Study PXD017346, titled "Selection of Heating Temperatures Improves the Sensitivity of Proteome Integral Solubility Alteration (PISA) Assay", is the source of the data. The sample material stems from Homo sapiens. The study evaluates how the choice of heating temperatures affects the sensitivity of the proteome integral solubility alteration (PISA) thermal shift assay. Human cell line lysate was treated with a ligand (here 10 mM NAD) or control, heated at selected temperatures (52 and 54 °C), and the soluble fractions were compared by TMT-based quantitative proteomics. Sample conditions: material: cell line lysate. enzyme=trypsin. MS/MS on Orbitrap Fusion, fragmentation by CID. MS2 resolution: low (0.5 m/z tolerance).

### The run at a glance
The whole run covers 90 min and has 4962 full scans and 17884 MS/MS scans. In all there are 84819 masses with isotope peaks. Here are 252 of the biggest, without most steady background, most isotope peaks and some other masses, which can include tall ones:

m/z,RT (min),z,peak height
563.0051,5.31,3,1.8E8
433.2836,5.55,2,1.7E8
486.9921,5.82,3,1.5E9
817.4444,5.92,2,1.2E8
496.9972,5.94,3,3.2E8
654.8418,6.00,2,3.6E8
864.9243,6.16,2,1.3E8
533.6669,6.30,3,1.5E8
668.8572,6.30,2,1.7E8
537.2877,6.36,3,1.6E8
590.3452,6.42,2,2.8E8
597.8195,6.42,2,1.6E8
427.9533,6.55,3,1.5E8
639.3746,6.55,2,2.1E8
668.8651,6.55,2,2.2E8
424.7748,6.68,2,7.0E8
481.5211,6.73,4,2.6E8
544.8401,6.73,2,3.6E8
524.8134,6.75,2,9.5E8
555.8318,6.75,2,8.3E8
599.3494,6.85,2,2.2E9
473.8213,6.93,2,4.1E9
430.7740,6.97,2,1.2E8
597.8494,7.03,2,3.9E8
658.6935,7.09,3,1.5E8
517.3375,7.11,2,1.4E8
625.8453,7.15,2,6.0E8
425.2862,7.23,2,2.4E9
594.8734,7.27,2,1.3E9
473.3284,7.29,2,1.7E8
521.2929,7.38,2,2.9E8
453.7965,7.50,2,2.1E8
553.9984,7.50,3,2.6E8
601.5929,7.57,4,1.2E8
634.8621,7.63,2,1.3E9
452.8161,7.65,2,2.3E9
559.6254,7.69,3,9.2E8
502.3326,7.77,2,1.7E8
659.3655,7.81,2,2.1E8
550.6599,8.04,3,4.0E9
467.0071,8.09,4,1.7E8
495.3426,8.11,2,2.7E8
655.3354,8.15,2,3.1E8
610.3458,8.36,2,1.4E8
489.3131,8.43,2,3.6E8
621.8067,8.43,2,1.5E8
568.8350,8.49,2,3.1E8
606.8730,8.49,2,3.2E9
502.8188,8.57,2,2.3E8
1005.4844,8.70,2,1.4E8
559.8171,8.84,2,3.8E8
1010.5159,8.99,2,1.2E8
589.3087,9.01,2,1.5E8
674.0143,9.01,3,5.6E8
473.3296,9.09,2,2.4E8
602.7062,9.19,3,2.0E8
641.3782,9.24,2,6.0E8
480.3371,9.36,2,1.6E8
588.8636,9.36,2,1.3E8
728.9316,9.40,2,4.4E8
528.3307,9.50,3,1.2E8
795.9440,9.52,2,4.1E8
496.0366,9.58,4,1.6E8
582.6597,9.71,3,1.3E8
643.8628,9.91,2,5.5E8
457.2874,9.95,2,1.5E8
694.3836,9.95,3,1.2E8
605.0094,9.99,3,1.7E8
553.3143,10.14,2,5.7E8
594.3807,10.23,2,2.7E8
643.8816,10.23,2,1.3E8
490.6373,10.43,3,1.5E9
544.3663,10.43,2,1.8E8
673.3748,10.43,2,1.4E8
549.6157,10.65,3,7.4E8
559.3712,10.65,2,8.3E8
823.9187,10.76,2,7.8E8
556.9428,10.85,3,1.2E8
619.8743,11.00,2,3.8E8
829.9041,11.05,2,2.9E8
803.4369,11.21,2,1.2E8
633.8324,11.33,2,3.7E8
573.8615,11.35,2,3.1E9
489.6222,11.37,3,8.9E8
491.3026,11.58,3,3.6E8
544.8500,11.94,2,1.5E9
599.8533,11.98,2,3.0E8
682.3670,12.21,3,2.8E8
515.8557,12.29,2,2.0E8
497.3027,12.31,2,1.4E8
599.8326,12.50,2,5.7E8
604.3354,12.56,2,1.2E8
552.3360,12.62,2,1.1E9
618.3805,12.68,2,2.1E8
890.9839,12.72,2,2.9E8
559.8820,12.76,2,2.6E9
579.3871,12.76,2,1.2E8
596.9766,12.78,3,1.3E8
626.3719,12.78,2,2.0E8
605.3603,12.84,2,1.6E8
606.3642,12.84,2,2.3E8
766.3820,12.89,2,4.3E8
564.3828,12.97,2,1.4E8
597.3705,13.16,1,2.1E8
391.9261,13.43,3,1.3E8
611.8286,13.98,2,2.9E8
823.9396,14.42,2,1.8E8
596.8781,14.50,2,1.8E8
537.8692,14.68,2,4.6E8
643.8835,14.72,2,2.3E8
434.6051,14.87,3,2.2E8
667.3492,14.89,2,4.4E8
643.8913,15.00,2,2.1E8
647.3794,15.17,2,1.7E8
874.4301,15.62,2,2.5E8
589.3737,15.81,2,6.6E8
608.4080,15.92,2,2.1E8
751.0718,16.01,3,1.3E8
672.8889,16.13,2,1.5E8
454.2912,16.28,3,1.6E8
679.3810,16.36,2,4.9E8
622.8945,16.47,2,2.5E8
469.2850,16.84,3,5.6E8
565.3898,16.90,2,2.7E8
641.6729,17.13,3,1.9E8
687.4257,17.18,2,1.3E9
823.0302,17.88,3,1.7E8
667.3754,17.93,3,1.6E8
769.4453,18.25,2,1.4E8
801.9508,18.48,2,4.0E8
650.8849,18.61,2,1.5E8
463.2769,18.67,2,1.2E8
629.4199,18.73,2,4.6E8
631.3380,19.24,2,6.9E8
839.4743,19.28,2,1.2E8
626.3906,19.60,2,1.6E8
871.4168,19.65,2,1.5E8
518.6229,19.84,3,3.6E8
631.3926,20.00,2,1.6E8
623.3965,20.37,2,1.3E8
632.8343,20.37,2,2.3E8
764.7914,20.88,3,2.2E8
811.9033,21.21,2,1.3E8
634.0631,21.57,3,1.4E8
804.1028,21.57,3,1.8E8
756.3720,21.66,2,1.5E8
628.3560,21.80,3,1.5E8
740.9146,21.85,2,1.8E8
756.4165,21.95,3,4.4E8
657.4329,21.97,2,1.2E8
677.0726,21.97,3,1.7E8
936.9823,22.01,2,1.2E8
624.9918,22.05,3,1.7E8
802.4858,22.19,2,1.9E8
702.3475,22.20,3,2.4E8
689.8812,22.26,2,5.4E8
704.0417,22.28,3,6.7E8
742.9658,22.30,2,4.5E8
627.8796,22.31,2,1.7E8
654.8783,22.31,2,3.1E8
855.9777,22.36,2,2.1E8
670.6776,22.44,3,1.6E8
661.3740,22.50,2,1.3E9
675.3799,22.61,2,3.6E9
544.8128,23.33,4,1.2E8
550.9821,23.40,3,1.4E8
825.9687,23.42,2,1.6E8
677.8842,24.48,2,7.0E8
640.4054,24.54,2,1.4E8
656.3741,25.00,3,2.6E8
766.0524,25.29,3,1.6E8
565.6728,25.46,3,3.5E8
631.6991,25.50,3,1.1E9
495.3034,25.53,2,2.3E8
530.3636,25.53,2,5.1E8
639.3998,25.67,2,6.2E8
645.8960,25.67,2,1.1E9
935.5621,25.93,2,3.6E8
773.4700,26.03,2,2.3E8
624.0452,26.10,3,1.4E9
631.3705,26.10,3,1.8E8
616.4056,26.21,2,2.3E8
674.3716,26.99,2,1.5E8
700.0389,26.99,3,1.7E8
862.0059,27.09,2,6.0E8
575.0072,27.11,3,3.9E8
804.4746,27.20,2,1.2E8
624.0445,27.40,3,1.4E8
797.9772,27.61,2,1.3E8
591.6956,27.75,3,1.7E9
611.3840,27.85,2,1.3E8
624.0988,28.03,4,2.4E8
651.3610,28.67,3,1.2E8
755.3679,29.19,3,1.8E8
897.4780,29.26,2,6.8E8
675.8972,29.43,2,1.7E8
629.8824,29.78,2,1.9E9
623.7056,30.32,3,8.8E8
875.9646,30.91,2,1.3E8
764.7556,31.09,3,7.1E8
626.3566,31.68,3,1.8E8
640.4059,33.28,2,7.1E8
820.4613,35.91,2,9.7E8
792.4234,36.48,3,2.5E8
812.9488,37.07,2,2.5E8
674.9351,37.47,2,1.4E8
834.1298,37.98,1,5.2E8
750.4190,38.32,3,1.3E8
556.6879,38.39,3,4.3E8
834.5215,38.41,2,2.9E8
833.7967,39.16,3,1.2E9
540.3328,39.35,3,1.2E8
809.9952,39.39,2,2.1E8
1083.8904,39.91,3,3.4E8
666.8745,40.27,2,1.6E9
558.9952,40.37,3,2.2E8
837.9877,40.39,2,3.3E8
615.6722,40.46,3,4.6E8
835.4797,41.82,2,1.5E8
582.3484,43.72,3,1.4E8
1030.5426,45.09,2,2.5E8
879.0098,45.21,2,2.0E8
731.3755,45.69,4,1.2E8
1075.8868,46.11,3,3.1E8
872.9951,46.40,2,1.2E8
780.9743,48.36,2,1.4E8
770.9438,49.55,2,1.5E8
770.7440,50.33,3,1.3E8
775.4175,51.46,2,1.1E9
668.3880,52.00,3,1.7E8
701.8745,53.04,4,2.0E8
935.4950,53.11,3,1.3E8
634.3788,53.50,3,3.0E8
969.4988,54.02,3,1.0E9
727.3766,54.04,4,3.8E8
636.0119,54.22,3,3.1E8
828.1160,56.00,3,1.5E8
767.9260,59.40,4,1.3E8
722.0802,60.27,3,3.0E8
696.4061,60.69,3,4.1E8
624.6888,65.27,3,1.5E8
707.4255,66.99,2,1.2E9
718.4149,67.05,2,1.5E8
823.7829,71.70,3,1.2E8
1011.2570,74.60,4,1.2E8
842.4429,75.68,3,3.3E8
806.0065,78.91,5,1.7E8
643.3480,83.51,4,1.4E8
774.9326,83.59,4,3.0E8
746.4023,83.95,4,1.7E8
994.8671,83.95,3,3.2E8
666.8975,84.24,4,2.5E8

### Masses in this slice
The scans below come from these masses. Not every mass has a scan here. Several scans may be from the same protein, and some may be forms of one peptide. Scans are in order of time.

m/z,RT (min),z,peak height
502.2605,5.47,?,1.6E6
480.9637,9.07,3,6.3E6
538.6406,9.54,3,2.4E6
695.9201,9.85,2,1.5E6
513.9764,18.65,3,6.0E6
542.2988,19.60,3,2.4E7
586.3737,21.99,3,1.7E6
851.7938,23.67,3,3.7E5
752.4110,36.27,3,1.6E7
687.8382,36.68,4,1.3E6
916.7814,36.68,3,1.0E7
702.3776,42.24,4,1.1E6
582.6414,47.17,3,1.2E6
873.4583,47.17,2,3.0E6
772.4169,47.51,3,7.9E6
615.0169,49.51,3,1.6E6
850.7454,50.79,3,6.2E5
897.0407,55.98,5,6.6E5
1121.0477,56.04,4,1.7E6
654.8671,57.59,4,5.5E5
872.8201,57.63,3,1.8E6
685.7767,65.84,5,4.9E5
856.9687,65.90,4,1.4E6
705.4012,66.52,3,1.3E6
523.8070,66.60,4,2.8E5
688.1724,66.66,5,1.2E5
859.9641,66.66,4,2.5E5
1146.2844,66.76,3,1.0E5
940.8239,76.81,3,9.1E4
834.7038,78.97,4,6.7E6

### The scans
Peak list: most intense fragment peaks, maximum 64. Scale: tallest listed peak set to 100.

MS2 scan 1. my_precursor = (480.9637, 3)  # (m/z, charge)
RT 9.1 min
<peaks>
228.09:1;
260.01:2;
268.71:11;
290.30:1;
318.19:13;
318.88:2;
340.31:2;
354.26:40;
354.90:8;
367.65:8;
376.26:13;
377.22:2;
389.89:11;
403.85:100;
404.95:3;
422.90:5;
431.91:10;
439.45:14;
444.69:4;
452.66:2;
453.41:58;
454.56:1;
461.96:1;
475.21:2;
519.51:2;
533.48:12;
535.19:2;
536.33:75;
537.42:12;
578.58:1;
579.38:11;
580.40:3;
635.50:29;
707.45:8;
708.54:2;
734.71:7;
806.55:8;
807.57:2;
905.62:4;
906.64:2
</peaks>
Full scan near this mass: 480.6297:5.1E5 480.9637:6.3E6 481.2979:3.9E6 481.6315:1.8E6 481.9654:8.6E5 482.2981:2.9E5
Peak identities: y1 = 376.26, y2 = 536.33, y2^2 = 268.71, y3 = 635.50, y3^2 = 318.19, y4^2 = 367.65, y5^2 = 431.91, b3 = 579.38, b4 = 707.45, b4^2 = 354.26, b5 = 806.55, b5^2 = 403.85, b6 = 905.62, b6^2 = 453.41, b7^2 = 533.48, y5-H2O^2 = 422.90, precursor-H2O^3 = 475.21, y1 iso1 = 377.22, y2 iso1 = 537.42, b3 iso1 = 580.40, b4 iso1 = 708.54, b5 iso1 = 807.57, b6 iso1 = 906.64
Candidate peptides:
- (+229.16)-HIVQVVC(+57.02)K(+229.16)	0.99

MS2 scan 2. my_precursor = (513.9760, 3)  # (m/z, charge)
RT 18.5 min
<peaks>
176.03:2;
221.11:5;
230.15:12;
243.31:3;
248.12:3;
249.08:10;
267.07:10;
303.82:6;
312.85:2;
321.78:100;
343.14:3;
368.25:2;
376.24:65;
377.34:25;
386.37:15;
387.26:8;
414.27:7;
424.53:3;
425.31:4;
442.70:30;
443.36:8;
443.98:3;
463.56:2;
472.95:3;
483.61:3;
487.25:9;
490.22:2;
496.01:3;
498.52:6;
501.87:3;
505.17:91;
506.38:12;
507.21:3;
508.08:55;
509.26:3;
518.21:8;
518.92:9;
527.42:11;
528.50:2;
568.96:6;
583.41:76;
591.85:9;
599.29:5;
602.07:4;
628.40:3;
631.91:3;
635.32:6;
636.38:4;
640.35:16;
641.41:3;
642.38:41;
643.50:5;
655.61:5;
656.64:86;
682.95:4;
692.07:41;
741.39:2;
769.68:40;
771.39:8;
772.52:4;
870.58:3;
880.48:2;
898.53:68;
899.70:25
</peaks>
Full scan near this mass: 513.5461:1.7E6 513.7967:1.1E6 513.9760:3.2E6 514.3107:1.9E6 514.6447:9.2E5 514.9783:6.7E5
Peak identities: y1 = 376.24, y2 = 505.17, y3 = 642.38, y3^2 = 321.78, y4 = 771.39, y5^2 = 442.70, y8^2 = 599.29, b2 = 414.27, b3 = 527.42, b6 = 898.53, y2-H2O = 487.25, b6-H2O = 880.48, y4^2 or a2 = 386.37, precursor-H2O^3 = 508.08, b3 iso1 = 528.50, y3 iso1 = 643.50, y4 iso1 = 772.52, b6 iso1 = 899.70
Candidate peptides:
- (+229.16)-LALELEHEK(+229.16)	0.99

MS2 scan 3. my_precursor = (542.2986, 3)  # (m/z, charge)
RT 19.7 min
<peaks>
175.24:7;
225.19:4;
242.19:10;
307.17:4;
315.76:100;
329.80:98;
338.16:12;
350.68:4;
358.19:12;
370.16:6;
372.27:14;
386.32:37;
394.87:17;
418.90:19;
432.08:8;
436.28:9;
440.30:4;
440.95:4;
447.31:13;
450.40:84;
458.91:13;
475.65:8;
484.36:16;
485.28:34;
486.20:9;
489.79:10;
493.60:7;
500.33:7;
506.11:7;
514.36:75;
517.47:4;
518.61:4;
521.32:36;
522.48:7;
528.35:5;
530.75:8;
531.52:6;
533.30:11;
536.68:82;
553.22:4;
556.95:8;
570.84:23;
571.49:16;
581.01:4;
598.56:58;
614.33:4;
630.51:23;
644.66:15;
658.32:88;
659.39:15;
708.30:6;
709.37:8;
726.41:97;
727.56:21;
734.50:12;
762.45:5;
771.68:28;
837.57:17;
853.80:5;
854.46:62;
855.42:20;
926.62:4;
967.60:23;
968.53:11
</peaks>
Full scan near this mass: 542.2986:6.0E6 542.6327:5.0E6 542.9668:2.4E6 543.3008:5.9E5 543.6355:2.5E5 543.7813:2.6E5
Peak identities: y1 = 175.24, y2 = 338.16, y3 = 485.28, y5 = 726.41, y6 = 854.46, y7 = 967.60, y7^2 = 484.36, b1 = 358.19, b2 = 521.32, b3 = 658.32, b3^2 = 329.80, b4^2 = 386.32, b5^2 = 450.40, b6^2 = 514.36, b7^2 = 570.84, b8^2 = 644.66, y5-NH3 = 709.37, precursor-H2O^3 = 536.68, y3 iso1 = 486.20, b2 iso1 = 522.48, b3 iso1 = 659.39, y5 iso1 = 727.56, y6 iso1 = 855.42, y7 iso1 = 968.53
Candidate peptides:
- (+229.16)-QYHLQQLFYR	0.99

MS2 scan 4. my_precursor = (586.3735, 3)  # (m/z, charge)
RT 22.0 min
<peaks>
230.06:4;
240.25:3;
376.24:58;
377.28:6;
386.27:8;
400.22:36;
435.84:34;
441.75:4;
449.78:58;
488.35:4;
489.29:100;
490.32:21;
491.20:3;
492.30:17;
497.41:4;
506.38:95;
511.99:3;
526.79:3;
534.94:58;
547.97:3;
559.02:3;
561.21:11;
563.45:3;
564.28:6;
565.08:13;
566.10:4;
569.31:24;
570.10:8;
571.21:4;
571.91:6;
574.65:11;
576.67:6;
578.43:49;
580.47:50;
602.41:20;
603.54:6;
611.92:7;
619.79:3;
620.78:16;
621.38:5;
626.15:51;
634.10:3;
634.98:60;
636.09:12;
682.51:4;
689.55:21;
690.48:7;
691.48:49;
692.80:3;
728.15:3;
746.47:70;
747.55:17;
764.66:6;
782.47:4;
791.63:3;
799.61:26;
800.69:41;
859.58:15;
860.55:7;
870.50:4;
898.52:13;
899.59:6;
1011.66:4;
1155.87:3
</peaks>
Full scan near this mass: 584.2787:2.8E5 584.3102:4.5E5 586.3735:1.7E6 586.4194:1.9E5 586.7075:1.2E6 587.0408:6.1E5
Peak identities: y1 = 376.24, y2 = 489.29, y3 = 602.41, y4 = 689.55, y5 = 746.47, y6 = 859.58, b1 = 386.27, b5 = 799.61, b5^2 = 400.22, b6 = 898.52, b6^2 = 449.78, b7 = 1011.66, b7^2 = 506.38, b8^2 = 534.94, b9^2 = 578.43, b10^2 = 634.98, b11^2 = 691.48, b5-NH3 = 782.47, b9-H2O^2 = 569.31, precursor-H2O^3 = 580.47, y1 iso1 = 377.28, y2 iso1 = 490.32, y3 iso1 = 603.54, y4 iso1 = 690.48, y5 iso1 = 747.55, y6 iso1 = 860.55, b6 iso1 = 899.59
Candidate peptides:
- (+229.16)-RTSPQVLGSILK(+229.16)	0.99

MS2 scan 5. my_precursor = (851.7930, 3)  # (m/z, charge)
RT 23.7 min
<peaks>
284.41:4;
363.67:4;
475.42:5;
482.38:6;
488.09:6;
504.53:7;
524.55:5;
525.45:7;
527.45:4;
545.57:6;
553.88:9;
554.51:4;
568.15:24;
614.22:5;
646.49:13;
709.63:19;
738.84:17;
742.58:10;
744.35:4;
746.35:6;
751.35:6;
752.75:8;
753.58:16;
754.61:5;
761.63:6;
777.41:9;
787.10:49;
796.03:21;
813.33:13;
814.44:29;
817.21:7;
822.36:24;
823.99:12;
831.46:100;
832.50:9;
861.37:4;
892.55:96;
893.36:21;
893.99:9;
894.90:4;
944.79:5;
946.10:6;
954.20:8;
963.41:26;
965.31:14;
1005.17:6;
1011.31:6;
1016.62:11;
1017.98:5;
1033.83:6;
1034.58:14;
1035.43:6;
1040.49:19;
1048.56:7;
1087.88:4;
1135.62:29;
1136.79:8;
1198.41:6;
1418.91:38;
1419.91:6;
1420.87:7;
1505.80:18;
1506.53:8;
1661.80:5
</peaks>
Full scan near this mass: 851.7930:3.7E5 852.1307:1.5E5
Peak identities: y5 = 892.55, y6 = 963.41, y6^2 = 482.38, y7 = 1034.58, y10 = 1418.91, y11 = 1505.80, y11^2 = 753.58, y16^2 = 1005.17, y17^2 = 1040.49, b4 = 646.49, b6 = 814.44, b8 = 1048.56, b13^2 = 796.03, b14 = 1661.80, b14^2 = 831.46, y4-H2O = 777.41, b13-H2O^2 = 787.10, b9^2 or y8^2 = 568.15, y10^2 or b11^2 = 709.63, y12^2 or b14-H2O^2 = 822.36, y7-H2O or b17-H2O^2 = 1016.62, y8 or b9 = 1135.62, y5 iso1 = 893.36, y7 iso1 = 1035.43, y10 iso1 = 1419.91
Candidate peptides:
- (+229.16)-MIATPAPHSPWTAAPQYQK(+229.16)	0.99

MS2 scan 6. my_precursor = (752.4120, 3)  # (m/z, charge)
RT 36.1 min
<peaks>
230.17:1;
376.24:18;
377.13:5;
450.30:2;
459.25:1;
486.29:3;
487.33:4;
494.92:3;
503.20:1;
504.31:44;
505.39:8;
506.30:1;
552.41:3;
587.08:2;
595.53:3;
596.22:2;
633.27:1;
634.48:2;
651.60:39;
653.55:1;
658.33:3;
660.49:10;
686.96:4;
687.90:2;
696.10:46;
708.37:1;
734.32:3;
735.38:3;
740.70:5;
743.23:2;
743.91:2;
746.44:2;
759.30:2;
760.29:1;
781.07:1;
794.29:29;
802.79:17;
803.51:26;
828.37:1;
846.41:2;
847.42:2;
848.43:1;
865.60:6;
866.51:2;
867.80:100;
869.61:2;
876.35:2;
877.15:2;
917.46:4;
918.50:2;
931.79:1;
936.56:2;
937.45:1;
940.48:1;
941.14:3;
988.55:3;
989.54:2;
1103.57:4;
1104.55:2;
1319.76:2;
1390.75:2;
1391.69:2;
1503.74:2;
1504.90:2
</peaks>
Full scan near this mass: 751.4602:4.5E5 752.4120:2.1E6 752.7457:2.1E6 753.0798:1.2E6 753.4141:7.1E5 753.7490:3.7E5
Peak identities: y1 = 376.24, y2 = 504.31, y5 = 865.60, y6 = 936.56, b4 = 658.33, b6 = 846.41, b7 = 917.46, b8 = 988.55, b8^2 = 494.92, b9 = 1103.57, b9^2 = 552.41, b11^2 = 660.49, b12^2 = 696.10, b13 = 1503.74, b14^2 = 802.79, y2-NH3 = 487.33, b12-H2O^2 = 686.96, b15-H2O^2 = 867.80, b11-H2O^2 or y3 = 651.60, b14-H2O^2 or b14-NH3^2 = 794.29, y1 iso1 = 377.13, y2 iso1 = 505.39, y5 iso1 = 866.51, b7 iso1 = 918.50, y6 iso1 = 937.45, b8 iso1 = 989.54, b9 iso1 = 1104.55, b13 iso1 = 1504.90
Candidate peptides:
- (+229.16)-SIDITSAADSEAITFQK(+229.16)	0.99

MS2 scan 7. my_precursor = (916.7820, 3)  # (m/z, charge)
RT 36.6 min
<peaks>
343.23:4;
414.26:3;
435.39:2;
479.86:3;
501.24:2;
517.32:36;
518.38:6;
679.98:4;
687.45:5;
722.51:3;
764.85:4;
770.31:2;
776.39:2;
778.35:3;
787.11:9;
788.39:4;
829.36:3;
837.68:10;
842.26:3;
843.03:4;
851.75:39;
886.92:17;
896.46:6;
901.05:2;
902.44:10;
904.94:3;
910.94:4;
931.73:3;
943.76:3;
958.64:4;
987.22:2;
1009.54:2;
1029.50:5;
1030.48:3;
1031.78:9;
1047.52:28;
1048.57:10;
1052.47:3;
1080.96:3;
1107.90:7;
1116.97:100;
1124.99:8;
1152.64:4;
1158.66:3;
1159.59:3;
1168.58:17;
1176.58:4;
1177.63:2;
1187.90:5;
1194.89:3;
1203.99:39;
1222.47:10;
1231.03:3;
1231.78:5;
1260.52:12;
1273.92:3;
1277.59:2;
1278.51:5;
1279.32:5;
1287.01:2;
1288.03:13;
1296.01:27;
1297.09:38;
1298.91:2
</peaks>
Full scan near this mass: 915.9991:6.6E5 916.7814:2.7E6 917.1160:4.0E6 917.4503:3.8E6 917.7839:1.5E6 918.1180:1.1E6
Peak identities: y5 = 517.32, y8 = 776.39, y11 = 1047.52, y15^2 = 787.11, y18^2 = 931.73, y20^2 = 1031.78, y22^2 = 1124.99, y24^2 = 1203.99, b1 = 343.23, b2 = 414.26, b3 = 501.24, b5 = 687.45, b6 = 788.39, b8 = 958.64, b10 = 1176.58, b14^2 = 851.75, b20^2 = 1116.97, b24^2 = 1288.03, y17-H2O^2 = 886.92, b10-H2O = 1158.66, b23-H2O^2 or b23-NH3^2 = 1222.47, y5 iso1 = 518.38, y11 iso1 = 1048.57, b10 iso1 = 1177.63
Candidate peptides:
- (+229.16)-LASGETVAAFC(+57.02)LTEPSSGSDAASIR with a sodium ion in place of a proton (+21.982 Da) (unlocalised)	0.90

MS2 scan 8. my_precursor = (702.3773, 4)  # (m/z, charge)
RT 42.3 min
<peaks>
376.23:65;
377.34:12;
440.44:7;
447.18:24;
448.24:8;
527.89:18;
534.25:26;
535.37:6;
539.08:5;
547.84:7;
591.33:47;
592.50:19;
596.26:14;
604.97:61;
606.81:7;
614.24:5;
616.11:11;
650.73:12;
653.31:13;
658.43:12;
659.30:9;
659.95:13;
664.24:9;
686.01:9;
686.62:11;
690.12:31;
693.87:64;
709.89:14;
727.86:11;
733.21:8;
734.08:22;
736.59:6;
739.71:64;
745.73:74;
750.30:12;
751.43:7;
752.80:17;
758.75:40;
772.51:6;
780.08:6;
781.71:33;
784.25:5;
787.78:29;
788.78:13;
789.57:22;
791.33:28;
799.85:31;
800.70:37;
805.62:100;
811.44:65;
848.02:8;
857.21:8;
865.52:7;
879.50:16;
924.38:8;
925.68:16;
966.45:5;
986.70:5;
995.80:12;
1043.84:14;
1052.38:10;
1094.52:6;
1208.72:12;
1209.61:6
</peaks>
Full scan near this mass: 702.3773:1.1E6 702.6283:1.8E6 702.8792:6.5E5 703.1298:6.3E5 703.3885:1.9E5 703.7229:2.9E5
Peak identities: y1 = 376.23, y2 = 447.18, y3 = 534.25, y4 = 591.33, y10^2 = 616.11, y14^2 = 799.85, y15^2 = 857.21, b4 = 750.30, b5 = 879.50, b6 = 966.45, b7 = 1094.52, b8 = 1208.72, b8^2 = 604.97, b11^2 = 745.73, b16^2 = 995.80, b17^2 = 1052.38, y12-H2O^2 = 686.01, y15-H2O^2 = 848.02, b12-H2O^2 = 780.08, y1 iso1 = 377.34, y2 iso1 = 448.24, y3 iso1 = 535.37, y4 iso1 = 592.50, b8 iso1 = 1209.61
Candidate peptides:
- (+229.16)-DYEIESQNPLASPTNTLLGSAK(+229.16)	0.99

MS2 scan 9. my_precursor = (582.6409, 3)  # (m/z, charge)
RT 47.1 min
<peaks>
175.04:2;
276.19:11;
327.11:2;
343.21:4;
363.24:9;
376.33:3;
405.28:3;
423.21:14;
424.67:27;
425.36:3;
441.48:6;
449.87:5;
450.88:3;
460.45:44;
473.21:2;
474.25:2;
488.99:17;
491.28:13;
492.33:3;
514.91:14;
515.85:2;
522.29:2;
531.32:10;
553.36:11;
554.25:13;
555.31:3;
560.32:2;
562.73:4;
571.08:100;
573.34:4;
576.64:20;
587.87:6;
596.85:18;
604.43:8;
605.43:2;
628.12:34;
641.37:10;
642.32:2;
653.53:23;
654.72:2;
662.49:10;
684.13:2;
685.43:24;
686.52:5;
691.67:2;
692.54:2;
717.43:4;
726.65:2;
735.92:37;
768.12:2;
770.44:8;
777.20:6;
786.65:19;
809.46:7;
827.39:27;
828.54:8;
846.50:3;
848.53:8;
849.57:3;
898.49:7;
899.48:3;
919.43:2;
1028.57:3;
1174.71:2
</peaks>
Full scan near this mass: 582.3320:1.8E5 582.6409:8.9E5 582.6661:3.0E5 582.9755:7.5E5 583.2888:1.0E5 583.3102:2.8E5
Peak identities: y2 = 276.19, y3 = 423.21, y4 = 554.25, y5 = 641.37, y6 = 770.44, y7 = 827.39, y8 = 898.49, y8^2 = 449.87, y9^2 = 531.32, b5 = 685.43, b6 = 848.53, b7 = 919.43, b7^2 = 460.45, b8^2 = 488.99, b9^2 = 553.36, b10^2 = 596.85, b11^2 = 662.49, b12^2 = 735.92, b13^2 = 786.65, y7-H2O = 809.46, y9-H2O^2 = 522.29, b11-H2O^2 = 653.53, precursor-H2O^3 = 576.64, y4 iso1 = 555.31, y5 iso1 = 642.32, b5 iso1 = 686.52, y7 iso1 = 828.54, b6 iso1 = 849.57, y8 iso1 = 899.48
Candidate peptides:
- (+229.16)-ASALLYAGESMFTR	0.99

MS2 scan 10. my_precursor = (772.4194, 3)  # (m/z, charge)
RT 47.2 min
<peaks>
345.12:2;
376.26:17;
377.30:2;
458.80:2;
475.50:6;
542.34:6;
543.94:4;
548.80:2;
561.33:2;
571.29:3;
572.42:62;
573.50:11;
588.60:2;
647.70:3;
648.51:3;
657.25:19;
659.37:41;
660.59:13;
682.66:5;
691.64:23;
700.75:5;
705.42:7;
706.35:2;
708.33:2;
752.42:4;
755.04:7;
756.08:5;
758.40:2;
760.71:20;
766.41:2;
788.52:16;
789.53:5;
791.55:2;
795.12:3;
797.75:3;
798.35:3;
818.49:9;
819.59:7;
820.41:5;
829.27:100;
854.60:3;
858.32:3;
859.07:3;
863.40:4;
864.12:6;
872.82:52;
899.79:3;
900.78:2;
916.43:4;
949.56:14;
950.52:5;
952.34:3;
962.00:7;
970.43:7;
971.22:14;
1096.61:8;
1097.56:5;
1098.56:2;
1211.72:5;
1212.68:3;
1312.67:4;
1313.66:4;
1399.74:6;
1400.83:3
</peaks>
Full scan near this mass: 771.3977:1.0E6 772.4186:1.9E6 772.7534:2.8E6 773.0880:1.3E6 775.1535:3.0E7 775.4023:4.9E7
Peak identities: y1 = 376.26, y3 = 572.42, y4 = 659.37, y5 = 788.52, y6^2 = 458.80, b3 = 542.34, b4 = 705.42, b5 = 818.49, b6 = 949.56, b7 = 1096.61, b8 = 1211.72, b9 = 1312.67, b9^2 = 657.25, b10 = 1399.74, b12^2 = 829.27, b13^2 = 872.82, b10-H2O^2 = 691.64, y1 iso1 = 377.30, y3 iso1 = 573.50, b4 iso1 = 706.35, y5 iso1 = 789.53, b6 iso1 = 950.52, b7 iso1 = 1097.56, b8 iso1 = 1212.68, b9 iso1 = 1313.66, b10 iso1 = 1400.83
Candidate peptides:
- (+229.16)-QALYLMFDTSQESPVK(+229.16)	0.99

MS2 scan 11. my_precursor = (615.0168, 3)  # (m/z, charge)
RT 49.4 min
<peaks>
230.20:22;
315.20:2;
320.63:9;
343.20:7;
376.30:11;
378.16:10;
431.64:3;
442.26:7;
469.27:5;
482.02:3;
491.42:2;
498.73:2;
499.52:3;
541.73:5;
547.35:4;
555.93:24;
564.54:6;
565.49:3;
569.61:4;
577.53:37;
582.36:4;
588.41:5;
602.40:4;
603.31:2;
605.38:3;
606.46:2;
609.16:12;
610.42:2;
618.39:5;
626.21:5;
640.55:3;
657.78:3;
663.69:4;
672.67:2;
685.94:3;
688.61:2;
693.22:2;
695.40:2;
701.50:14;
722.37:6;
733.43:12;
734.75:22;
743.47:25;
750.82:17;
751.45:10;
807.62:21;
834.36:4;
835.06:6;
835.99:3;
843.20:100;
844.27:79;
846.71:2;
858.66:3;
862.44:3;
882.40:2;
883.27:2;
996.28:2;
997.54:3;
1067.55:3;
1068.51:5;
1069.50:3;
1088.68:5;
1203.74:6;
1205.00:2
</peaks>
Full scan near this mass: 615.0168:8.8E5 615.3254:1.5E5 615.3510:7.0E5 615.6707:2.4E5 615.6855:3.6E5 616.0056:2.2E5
Peak identities: no assignments
Candidate peptides: unassigned

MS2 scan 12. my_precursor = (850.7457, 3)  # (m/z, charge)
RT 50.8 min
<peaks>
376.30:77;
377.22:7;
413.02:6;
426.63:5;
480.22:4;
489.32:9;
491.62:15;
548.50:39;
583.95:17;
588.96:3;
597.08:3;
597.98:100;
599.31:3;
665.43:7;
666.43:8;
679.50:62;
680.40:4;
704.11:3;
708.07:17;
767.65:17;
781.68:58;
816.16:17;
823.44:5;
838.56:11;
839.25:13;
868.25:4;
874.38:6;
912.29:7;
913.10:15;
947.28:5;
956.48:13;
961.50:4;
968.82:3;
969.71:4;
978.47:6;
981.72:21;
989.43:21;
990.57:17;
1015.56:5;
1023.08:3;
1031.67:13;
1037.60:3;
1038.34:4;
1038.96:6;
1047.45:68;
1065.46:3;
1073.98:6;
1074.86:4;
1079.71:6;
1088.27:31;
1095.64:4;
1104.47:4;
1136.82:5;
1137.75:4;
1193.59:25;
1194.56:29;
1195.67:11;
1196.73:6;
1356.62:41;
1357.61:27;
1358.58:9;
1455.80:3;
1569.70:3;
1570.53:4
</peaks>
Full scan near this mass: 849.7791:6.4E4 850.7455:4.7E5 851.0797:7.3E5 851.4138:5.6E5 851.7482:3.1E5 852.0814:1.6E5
Peak identities: y1 = 376.30, y2 = 489.32, y5 = 874.38, y6 = 989.43, y8 = 1193.59, y9 = 1356.62, y10 = 1455.80, y11 = 1569.70, y15^2 = 1104.47, b2 = 480.22, b3 = 666.43, b5 = 981.72, b5^2 = 491.62, b6^2 = 548.50, b7 = 1194.56, b8^2 = 679.50, b9^2 = 708.07, b10^2 = 781.68, b11^2 = 839.25, b14^2 = 1031.67, b15^2 = 1088.27, y1 iso1 = 377.22, y6 iso1 = 990.57, b7 iso1 = 1195.67, y11 iso1 = 1570.53
Candidate peptides:
- (+229.16)-IHWWENVYGFDM(+15.99)SC(+47.98)IK(+229.16)	0.85

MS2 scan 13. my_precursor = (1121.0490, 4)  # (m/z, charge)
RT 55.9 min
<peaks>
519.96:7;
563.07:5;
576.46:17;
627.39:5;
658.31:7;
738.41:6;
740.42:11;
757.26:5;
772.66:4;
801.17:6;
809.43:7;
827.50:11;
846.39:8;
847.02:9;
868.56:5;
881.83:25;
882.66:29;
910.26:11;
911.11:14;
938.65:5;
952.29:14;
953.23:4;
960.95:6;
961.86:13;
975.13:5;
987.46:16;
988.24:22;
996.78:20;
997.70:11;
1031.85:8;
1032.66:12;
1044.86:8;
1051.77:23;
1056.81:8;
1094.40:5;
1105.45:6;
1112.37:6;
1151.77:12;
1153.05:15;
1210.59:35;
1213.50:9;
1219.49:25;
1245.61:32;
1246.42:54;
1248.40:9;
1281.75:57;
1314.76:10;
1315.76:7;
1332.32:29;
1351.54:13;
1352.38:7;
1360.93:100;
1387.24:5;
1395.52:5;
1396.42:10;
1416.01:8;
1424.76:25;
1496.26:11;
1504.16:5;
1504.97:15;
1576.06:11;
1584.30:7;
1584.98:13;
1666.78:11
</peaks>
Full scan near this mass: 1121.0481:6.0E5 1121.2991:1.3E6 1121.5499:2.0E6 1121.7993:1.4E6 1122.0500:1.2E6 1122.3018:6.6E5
Peak identities: y19^2 = 1044.86, y21^2 = 1153.05, y22^2 = 1210.59, y23^2 = 1245.61, y29^2 = 1504.16, y30^2 = 1584.30, y30^3 = 1056.81, b3 = 627.39, b4 = 740.42, b5 = 827.50, b7^2 = 519.96, b8 = 1151.77, b8^2 = 576.46, b9 = 1314.76, b12^2 = 846.39, b13^2 = 881.83, b15^2 = 960.95, b16^2 = 996.78, b27^2 = 1584.98, b5-H2O = 809.43, b9 iso1 = 1315.76
Candidate peptides:
- (+229.16)-IHFISPNIYC(+57.02)C(+57.02)GAGTAADTDMTTQLISSNLELHSLSTGR	0.90

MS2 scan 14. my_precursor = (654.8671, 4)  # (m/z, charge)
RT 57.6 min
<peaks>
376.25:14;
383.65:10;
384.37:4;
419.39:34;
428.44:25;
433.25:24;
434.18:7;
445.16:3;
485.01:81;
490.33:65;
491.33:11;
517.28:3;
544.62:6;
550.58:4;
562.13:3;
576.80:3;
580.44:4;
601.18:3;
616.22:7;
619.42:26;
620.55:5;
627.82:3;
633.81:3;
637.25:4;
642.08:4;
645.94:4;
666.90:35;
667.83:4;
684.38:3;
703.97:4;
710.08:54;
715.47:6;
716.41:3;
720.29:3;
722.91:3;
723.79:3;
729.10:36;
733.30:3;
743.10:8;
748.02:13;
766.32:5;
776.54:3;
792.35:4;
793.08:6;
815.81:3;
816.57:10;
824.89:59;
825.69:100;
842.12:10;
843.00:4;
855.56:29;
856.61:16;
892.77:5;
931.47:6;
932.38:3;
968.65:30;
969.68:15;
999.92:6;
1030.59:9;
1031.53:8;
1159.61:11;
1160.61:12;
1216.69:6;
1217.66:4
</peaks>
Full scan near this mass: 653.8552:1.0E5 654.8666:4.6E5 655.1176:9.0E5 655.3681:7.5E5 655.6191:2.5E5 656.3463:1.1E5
Peak identities: y1 = 376.25, y2 = 433.25, y3 = 490.33, y4 = 619.42, y8^2 = 517.28, y13^2 = 776.54, y14^2 = 824.89, b6 = 855.56, b6^2 = 428.44, b7 = 968.65, b7^2 = 485.01, b12^2 = 743.10, b14^2 = 842.12, y2 iso1 = 434.18, y3 iso1 = 491.33, y4 iso1 = 620.55, b6 iso1 = 856.61, b7 iso1 = 969.68
Candidate peptides:
- (+229.16)-PWGITALPSGQFVVTDVEGGK(+229.16)	0.99

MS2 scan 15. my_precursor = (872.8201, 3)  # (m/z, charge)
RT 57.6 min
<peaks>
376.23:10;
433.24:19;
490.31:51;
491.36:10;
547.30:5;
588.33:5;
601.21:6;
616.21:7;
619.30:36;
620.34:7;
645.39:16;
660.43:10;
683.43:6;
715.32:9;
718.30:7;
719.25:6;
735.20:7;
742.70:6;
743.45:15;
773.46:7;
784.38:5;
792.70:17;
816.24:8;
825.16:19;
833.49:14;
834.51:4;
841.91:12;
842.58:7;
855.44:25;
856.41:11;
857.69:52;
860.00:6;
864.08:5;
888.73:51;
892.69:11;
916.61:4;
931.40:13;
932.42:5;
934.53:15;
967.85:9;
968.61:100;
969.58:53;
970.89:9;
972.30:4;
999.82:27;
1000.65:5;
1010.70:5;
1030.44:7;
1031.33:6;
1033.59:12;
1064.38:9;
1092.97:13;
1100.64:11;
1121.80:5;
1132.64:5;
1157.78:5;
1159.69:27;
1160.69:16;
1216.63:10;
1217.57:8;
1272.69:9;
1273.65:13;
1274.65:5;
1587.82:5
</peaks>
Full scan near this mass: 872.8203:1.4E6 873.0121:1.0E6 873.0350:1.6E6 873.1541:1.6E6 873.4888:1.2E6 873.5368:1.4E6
Same neutral mass as scan 14, at another charge and at about the same time. The peaks in common include scan 14's b6, b7, b14^2, y1, y2, y3, y4 and y14^2.
Peak identities: y1 = 376.23, y2 = 433.24, y3 = 490.31, y4 = 619.30, y5 = 718.30, y6 = 833.49, y7 = 934.53, y8 = 1033.59, y9 = 1132.64, y14^2 = 825.16, y17^2 = 967.85, b4 = 683.43, b5 = 784.38, b6 = 855.44, b7 = 968.61, b13^2 = 792.70, b14^2 = 841.91, b15^2 = 892.69, b17^2 = 999.82, b18^2 = 1064.38, b19^2 = 1092.97, b11-H2O^2 = 660.43, y3 iso1 = 491.36, y4 iso1 = 620.34, y6 iso1 = 834.51, b6 iso1 = 856.41, b7 iso1 = 969.58
Candidate peptides:
- (+229.16)-PWGITALPSGQFVVTDVEGGK(+229.16)	0.99

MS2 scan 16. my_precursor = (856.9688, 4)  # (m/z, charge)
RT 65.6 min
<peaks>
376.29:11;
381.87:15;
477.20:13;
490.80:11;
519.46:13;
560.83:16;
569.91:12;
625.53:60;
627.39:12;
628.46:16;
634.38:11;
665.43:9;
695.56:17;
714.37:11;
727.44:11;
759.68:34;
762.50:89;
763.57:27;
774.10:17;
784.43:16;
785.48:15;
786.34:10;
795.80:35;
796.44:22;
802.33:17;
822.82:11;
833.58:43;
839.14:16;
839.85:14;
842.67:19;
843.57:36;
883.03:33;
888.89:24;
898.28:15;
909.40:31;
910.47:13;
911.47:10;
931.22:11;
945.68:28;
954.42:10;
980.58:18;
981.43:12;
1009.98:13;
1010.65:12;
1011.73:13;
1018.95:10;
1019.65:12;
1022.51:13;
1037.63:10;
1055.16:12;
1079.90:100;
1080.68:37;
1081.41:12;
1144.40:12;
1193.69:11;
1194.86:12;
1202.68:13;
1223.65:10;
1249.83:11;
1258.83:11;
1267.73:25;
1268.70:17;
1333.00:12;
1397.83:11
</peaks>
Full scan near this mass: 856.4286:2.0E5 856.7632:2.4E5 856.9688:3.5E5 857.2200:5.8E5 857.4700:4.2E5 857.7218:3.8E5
Peak identities: y1 = 376.29, y4 = 665.43, y5 = 762.50, y5^2 = 381.87, y6 = 909.40, y12^2 = 759.68, y15^2 = 931.22, y18^2 = 1079.90, y19^2 = 1144.40, y20^2 = 1194.86, b5 = 727.44, b6 = 784.43, b9 = 1037.63, b11 = 1267.73, b16^2 = 898.28, b23^2 = 1258.83, b14-H2O^2 = 774.10, b17-H2O^2 = 945.68, b23-H2O^2 = 1249.83, b8 or y16^2 = 980.58, y5 iso1 = 763.57, y6 iso1 = 910.47, b11 iso1 = 1268.70
Candidate peptides:
- (+229.16)-EPEAAGPVGTEPTVETLEPLGVLFPSTTK(+229.16)	0.99

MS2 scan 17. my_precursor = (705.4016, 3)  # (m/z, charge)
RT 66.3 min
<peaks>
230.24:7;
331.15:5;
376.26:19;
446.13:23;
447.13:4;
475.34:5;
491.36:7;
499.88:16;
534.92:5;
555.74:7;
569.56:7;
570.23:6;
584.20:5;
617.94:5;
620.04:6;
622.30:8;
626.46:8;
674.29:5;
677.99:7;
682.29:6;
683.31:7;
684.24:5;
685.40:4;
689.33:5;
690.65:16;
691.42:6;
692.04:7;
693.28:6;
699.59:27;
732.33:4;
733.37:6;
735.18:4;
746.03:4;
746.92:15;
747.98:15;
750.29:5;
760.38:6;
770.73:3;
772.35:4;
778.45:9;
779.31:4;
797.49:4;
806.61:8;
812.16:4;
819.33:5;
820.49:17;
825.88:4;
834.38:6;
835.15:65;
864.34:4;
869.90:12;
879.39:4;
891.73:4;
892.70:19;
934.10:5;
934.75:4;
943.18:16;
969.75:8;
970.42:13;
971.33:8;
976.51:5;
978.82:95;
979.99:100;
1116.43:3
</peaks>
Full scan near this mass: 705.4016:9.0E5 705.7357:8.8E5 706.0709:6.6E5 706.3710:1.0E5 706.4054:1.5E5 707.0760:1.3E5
Peak identities: y1 = 376.26, y2 = 475.34, y3 = 622.30, y4 = 750.29, y6 = 976.51, y9^2 = 677.99, y11^2 = 778.45, y12^2 = 835.15, y13^2 = 892.70, b1 = 331.15, b2 = 446.13, b5 = 760.38, b9^2 = 626.46, b11^2 = 746.92, b12^2 = 820.49, b13^2 = 869.90, y4-NH3 = 733.37, b7-NH3 = 970.42, precursor-H2O^3 = 699.59, b2 iso1 = 447.13, b7-NH3 iso1 = 971.33
Candidate peptides:
- (+229.16)-TDLSNVQELLQFVK(+229.16) and a sodium ion in place of a proton (+21.982 Da), position not fixed by the fragments	0.90

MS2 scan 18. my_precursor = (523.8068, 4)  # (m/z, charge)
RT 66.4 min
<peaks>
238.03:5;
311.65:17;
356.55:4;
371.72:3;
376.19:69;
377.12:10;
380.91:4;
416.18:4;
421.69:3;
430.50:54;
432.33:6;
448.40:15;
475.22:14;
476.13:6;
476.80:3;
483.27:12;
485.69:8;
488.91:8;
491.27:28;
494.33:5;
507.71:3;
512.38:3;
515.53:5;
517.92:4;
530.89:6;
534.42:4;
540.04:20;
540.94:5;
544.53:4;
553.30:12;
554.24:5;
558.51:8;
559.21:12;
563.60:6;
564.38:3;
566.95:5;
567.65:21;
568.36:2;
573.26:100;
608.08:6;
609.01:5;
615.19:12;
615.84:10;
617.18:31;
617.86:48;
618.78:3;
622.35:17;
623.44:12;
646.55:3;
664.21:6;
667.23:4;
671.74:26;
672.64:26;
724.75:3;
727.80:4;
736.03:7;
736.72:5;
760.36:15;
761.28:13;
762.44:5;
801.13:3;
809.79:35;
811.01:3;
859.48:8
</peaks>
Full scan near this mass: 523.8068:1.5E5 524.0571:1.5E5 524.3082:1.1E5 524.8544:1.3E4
Compared with scan 17, the neutral mass is about 21.98 Da lighter. The peaks in common include scan 17's b5, y1, y2 and y3. Moved by the same mass, divided by the ion's charge: that scan's b9^2 to 615.19, b12^2 to 809.79.
Peak identities: y1 = 376.19, y2 = 475.22, y3 = 622.35, y3^2 = 311.65, y6^2 = 488.91, y7^2 = 553.30, y8^2 = 617.86, b3 = 559.21, b5 = 760.36, b6 = 859.48, b9^2 = 615.19, b10^2 = 671.74, b12^2 = 809.79, y1 iso1 = 377.12, y2 iso1 = 476.13
Candidate peptides:
- (+229.16)-TDLSNVQELLQFVK(+229.16)	0.99

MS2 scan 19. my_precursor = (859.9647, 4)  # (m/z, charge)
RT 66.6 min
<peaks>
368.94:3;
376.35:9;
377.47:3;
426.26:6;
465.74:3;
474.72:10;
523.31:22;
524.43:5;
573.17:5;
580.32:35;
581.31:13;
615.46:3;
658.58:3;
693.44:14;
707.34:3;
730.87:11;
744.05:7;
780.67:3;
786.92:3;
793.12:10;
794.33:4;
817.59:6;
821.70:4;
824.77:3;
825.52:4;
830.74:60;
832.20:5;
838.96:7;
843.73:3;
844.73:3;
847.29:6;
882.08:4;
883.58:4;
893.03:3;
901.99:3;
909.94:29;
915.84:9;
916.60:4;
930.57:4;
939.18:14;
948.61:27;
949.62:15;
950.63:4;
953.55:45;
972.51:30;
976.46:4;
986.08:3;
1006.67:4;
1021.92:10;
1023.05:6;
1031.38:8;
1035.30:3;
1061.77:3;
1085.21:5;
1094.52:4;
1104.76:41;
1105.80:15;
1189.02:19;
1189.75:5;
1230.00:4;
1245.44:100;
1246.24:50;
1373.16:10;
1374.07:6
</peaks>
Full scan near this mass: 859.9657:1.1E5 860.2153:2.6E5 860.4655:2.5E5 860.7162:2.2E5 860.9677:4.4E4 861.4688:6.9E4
Peak identities: y1 = 376.35, y2 = 523.31, y3 = 580.32, y4 = 693.44, y6^2 = 426.26, y7 = 948.61, y7^2 = 474.72, y8 = 1061.77, y10^2 = 615.46, b11^2 = 744.05, b12^2 = 817.59, b14^2 = 939.18, b17^2 = 1104.76, b19^2 = 1189.02, b20^2 = 1245.44, b23^2 = 1373.16, b16-H2O^2 = 1021.92, y1 iso1 = 377.47, y2 iso1 = 524.43, y3 iso1 = 581.31, y7 iso1 = 949.62
Candidate peptides:
- (+229.16)-LRNEC(+57.02)LEAGTLFQDPSFPAIPSALGFK(+229.16)	0.99

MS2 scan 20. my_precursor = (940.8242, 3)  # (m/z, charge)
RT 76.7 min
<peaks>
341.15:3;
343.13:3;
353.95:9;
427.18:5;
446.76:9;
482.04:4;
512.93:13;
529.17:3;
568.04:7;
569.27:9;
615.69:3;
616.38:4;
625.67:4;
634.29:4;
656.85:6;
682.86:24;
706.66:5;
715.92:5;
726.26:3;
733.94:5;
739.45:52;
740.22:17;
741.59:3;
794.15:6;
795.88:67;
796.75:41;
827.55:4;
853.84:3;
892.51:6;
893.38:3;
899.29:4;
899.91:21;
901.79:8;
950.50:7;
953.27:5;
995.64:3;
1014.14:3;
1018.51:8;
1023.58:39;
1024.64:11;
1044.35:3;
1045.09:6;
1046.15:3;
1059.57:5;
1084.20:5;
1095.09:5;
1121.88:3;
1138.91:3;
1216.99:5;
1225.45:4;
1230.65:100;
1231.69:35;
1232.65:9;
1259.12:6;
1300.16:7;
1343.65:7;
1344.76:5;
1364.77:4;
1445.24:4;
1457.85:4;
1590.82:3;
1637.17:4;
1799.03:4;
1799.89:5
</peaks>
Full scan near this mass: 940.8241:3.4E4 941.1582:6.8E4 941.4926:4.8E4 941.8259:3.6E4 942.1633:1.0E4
Peak identities: y5 = 634.29, y8 = 1018.51, y10 = 1230.65, y10^2 = 615.69, y11 = 1343.65, y15^2 = 899.91, b1 = 343.13, b3 = 569.27, b4^2 = 353.95, b5 = 892.51, b5^2 = 446.76, b6 = 1023.58, b9 = 1364.77, b9^2 = 682.86, b10^2 = 739.45, b11 = 1590.82, b11^2 = 795.88, b19^2 = 1259.12, a6 = 995.64, b5 iso1 = 893.38, b6 iso1 = 1024.64, y10 iso1 = 1231.69, y11 iso1 = 1344.76
Candidate peptides:
- (+229.16)-LLLHWMPEDILPDVWVNESER	0.99

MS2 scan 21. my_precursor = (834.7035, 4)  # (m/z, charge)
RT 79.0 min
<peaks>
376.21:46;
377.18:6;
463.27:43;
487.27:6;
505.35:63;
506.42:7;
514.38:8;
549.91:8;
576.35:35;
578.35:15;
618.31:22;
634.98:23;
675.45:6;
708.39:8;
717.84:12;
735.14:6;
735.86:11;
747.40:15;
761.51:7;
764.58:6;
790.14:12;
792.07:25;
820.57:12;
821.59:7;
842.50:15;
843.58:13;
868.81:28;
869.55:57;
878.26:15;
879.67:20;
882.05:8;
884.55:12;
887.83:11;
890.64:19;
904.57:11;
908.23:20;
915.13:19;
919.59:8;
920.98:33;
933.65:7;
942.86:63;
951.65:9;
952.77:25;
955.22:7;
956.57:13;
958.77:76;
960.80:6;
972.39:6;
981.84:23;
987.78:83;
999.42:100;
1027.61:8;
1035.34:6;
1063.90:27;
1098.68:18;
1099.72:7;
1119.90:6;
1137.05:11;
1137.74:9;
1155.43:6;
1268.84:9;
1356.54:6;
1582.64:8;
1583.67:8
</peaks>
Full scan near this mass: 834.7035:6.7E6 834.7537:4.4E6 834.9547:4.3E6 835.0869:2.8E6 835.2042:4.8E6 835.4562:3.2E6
Peak identities: y1 = 376.21, y2 = 463.27, y3 = 576.35, y4 = 675.45, y11^2 = 717.84, y12^2 = 761.51, y13^2 = 790.14, y19^2 = 1119.90, b7 = 956.57, b8 = 1027.61, b8^2 = 514.38, b9 = 1098.68, b9^2 = 549.91, b10^2 = 578.35, b11 = 1268.84, b11^2 = 634.98, b12^2 = 708.39, b15^2 = 879.67, b16^2 = 908.23, b17^2 = 951.65, b21^2 = 1137.05, y1 iso1 = 377.18, b9 iso1 = 1099.72
Candidate peptides:
- (+229.16)-NLVSEAIAAGIFNDLGSGSNIDLC(+57.02)VISK(+229.16)	0.99

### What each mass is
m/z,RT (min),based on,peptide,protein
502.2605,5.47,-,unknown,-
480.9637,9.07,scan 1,(+229.16)-HIVQVVC(+57.02)K(+229.16),CLIC1
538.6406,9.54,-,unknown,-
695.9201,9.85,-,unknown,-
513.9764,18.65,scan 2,(+229.16)-LALELEHEK(+229.16),GOLGA3
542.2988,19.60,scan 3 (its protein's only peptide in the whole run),(+229.16)-QYHLQQLFYR,SLC39A6 (rests on one peptide)
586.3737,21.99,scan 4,(+229.16)-RTSPQVLGSILK(+229.16),NUFIP2
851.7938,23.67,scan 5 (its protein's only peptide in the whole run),(+229.16)-MIATPAPHSPWTAAPQYQK(+229.16),GNS (rests on one peptide)
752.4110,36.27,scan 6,(+229.16)-SIDITSAADSEAITFQK(+229.16),CAPN2
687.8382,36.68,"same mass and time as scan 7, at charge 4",(+229.16)-LASGETVAAFC(+57.02)LTEPSSGSDAASIR with a sodium ion in place of a proton (+21.982 Da); the site is not settled,ACADVL
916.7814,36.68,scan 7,(+229.16)-LASGETVAAFC(+57.02)LTEPSSGSDAASIR with a sodium ion in place of a proton (+21.982 Da) (unlocalised),ACADVL
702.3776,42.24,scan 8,(+229.16)-DYEIESQNPLASPTNTLLGSAK(+229.16),NUFIP2
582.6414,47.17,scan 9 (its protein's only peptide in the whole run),(+229.16)-ASALLYAGESMFTR,MAN2B2 (rests on one peptide)
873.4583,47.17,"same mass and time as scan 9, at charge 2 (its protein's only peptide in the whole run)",(+229.16)-ASALLYAGESMFTR,MAN2B2 (rests on one peptide)
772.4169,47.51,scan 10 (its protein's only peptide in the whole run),(+229.16)-QALYLMFDTSQESPVK(+229.16),TACC2 (rests on one peptide)
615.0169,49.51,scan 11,unknown,-
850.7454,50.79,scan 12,(+229.16)-IHWWENVYGFDM(+15.99)SC(+47.98)IK(+229.16),PRMT1
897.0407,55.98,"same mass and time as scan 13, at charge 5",(+229.16)-IHFISPNIYC(+57.02)C(+57.02)GAGTAADTDMTTQLISSNLELHSLSTGR,PSMB7
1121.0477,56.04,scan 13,(+229.16)-IHFISPNIYC(+57.02)C(+57.02)GAGTAADTDMTTQLISSNLELHSLSTGR,PSMB7
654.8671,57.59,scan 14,(+229.16)-PWGITALPSGQFVVTDVEGGK(+229.16),TRIM32
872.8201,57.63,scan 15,(+229.16)-PWGITALPSGQFVVTDVEGGK(+229.16),TRIM32
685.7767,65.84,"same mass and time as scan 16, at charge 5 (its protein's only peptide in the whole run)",(+229.16)-EPEAAGPVGTEPTVETLEPLGVLFPSTTK(+229.16),POLR1G (rests on one peptide)
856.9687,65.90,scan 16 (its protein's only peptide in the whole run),(+229.16)-EPEAAGPVGTEPTVETLEPLGVLFPSTTK(+229.16),POLR1G (rests on one peptide)
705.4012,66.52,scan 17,"(+229.16)-TDLSNVQELLQFVK(+229.16), carrying a sodium ion in place of a proton (+21.982 Da) at an undetermined site",POGLUT1
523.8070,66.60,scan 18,(+229.16)-TDLSNVQELLQFVK(+229.16),POGLUT1
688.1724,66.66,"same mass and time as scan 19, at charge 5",(+229.16)-LRNEC(+57.02)LEAGTLFQDPSFPAIPSALGFK(+229.16),CAPN2
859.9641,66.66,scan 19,(+229.16)-LRNEC(+57.02)LEAGTLFQDPSFPAIPSALGFK(+229.16),CAPN2
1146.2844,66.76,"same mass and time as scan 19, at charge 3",(+229.16)-LRNEC(+57.02)LEAGTLFQDPSFPAIPSALGFK(+229.16),CAPN2
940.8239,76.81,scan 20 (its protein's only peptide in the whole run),(+229.16)-LLLHWMPEDILPDVWVNESER,AEBP2 (rests on one peptide)
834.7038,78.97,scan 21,(+229.16)-NLVSEAIAAGIFNDLGSGSNIDLC(+57.02)VISK(+229.16),PSMB7

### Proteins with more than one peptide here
- Scans 4 and 8: 2 peptides of FMR1-interacting protein NUFIP2 (NUFIP2, Q7Z417). These scans cover residues 570-581 and 618-639 of its 695 residues.
- Scans 6 and 19: 2 peptides of Calpain-2 catalytic subunit (CAPN2, P17655). These scans cover residues 35-61 and 241-257 of its 700 residues.
- Scans 13 and 21: 2 peptides of Proteasome subunit beta type-7 (PSMB7, Q99436). These scans cover residues 77-115 and 196-223 of its 277 residues.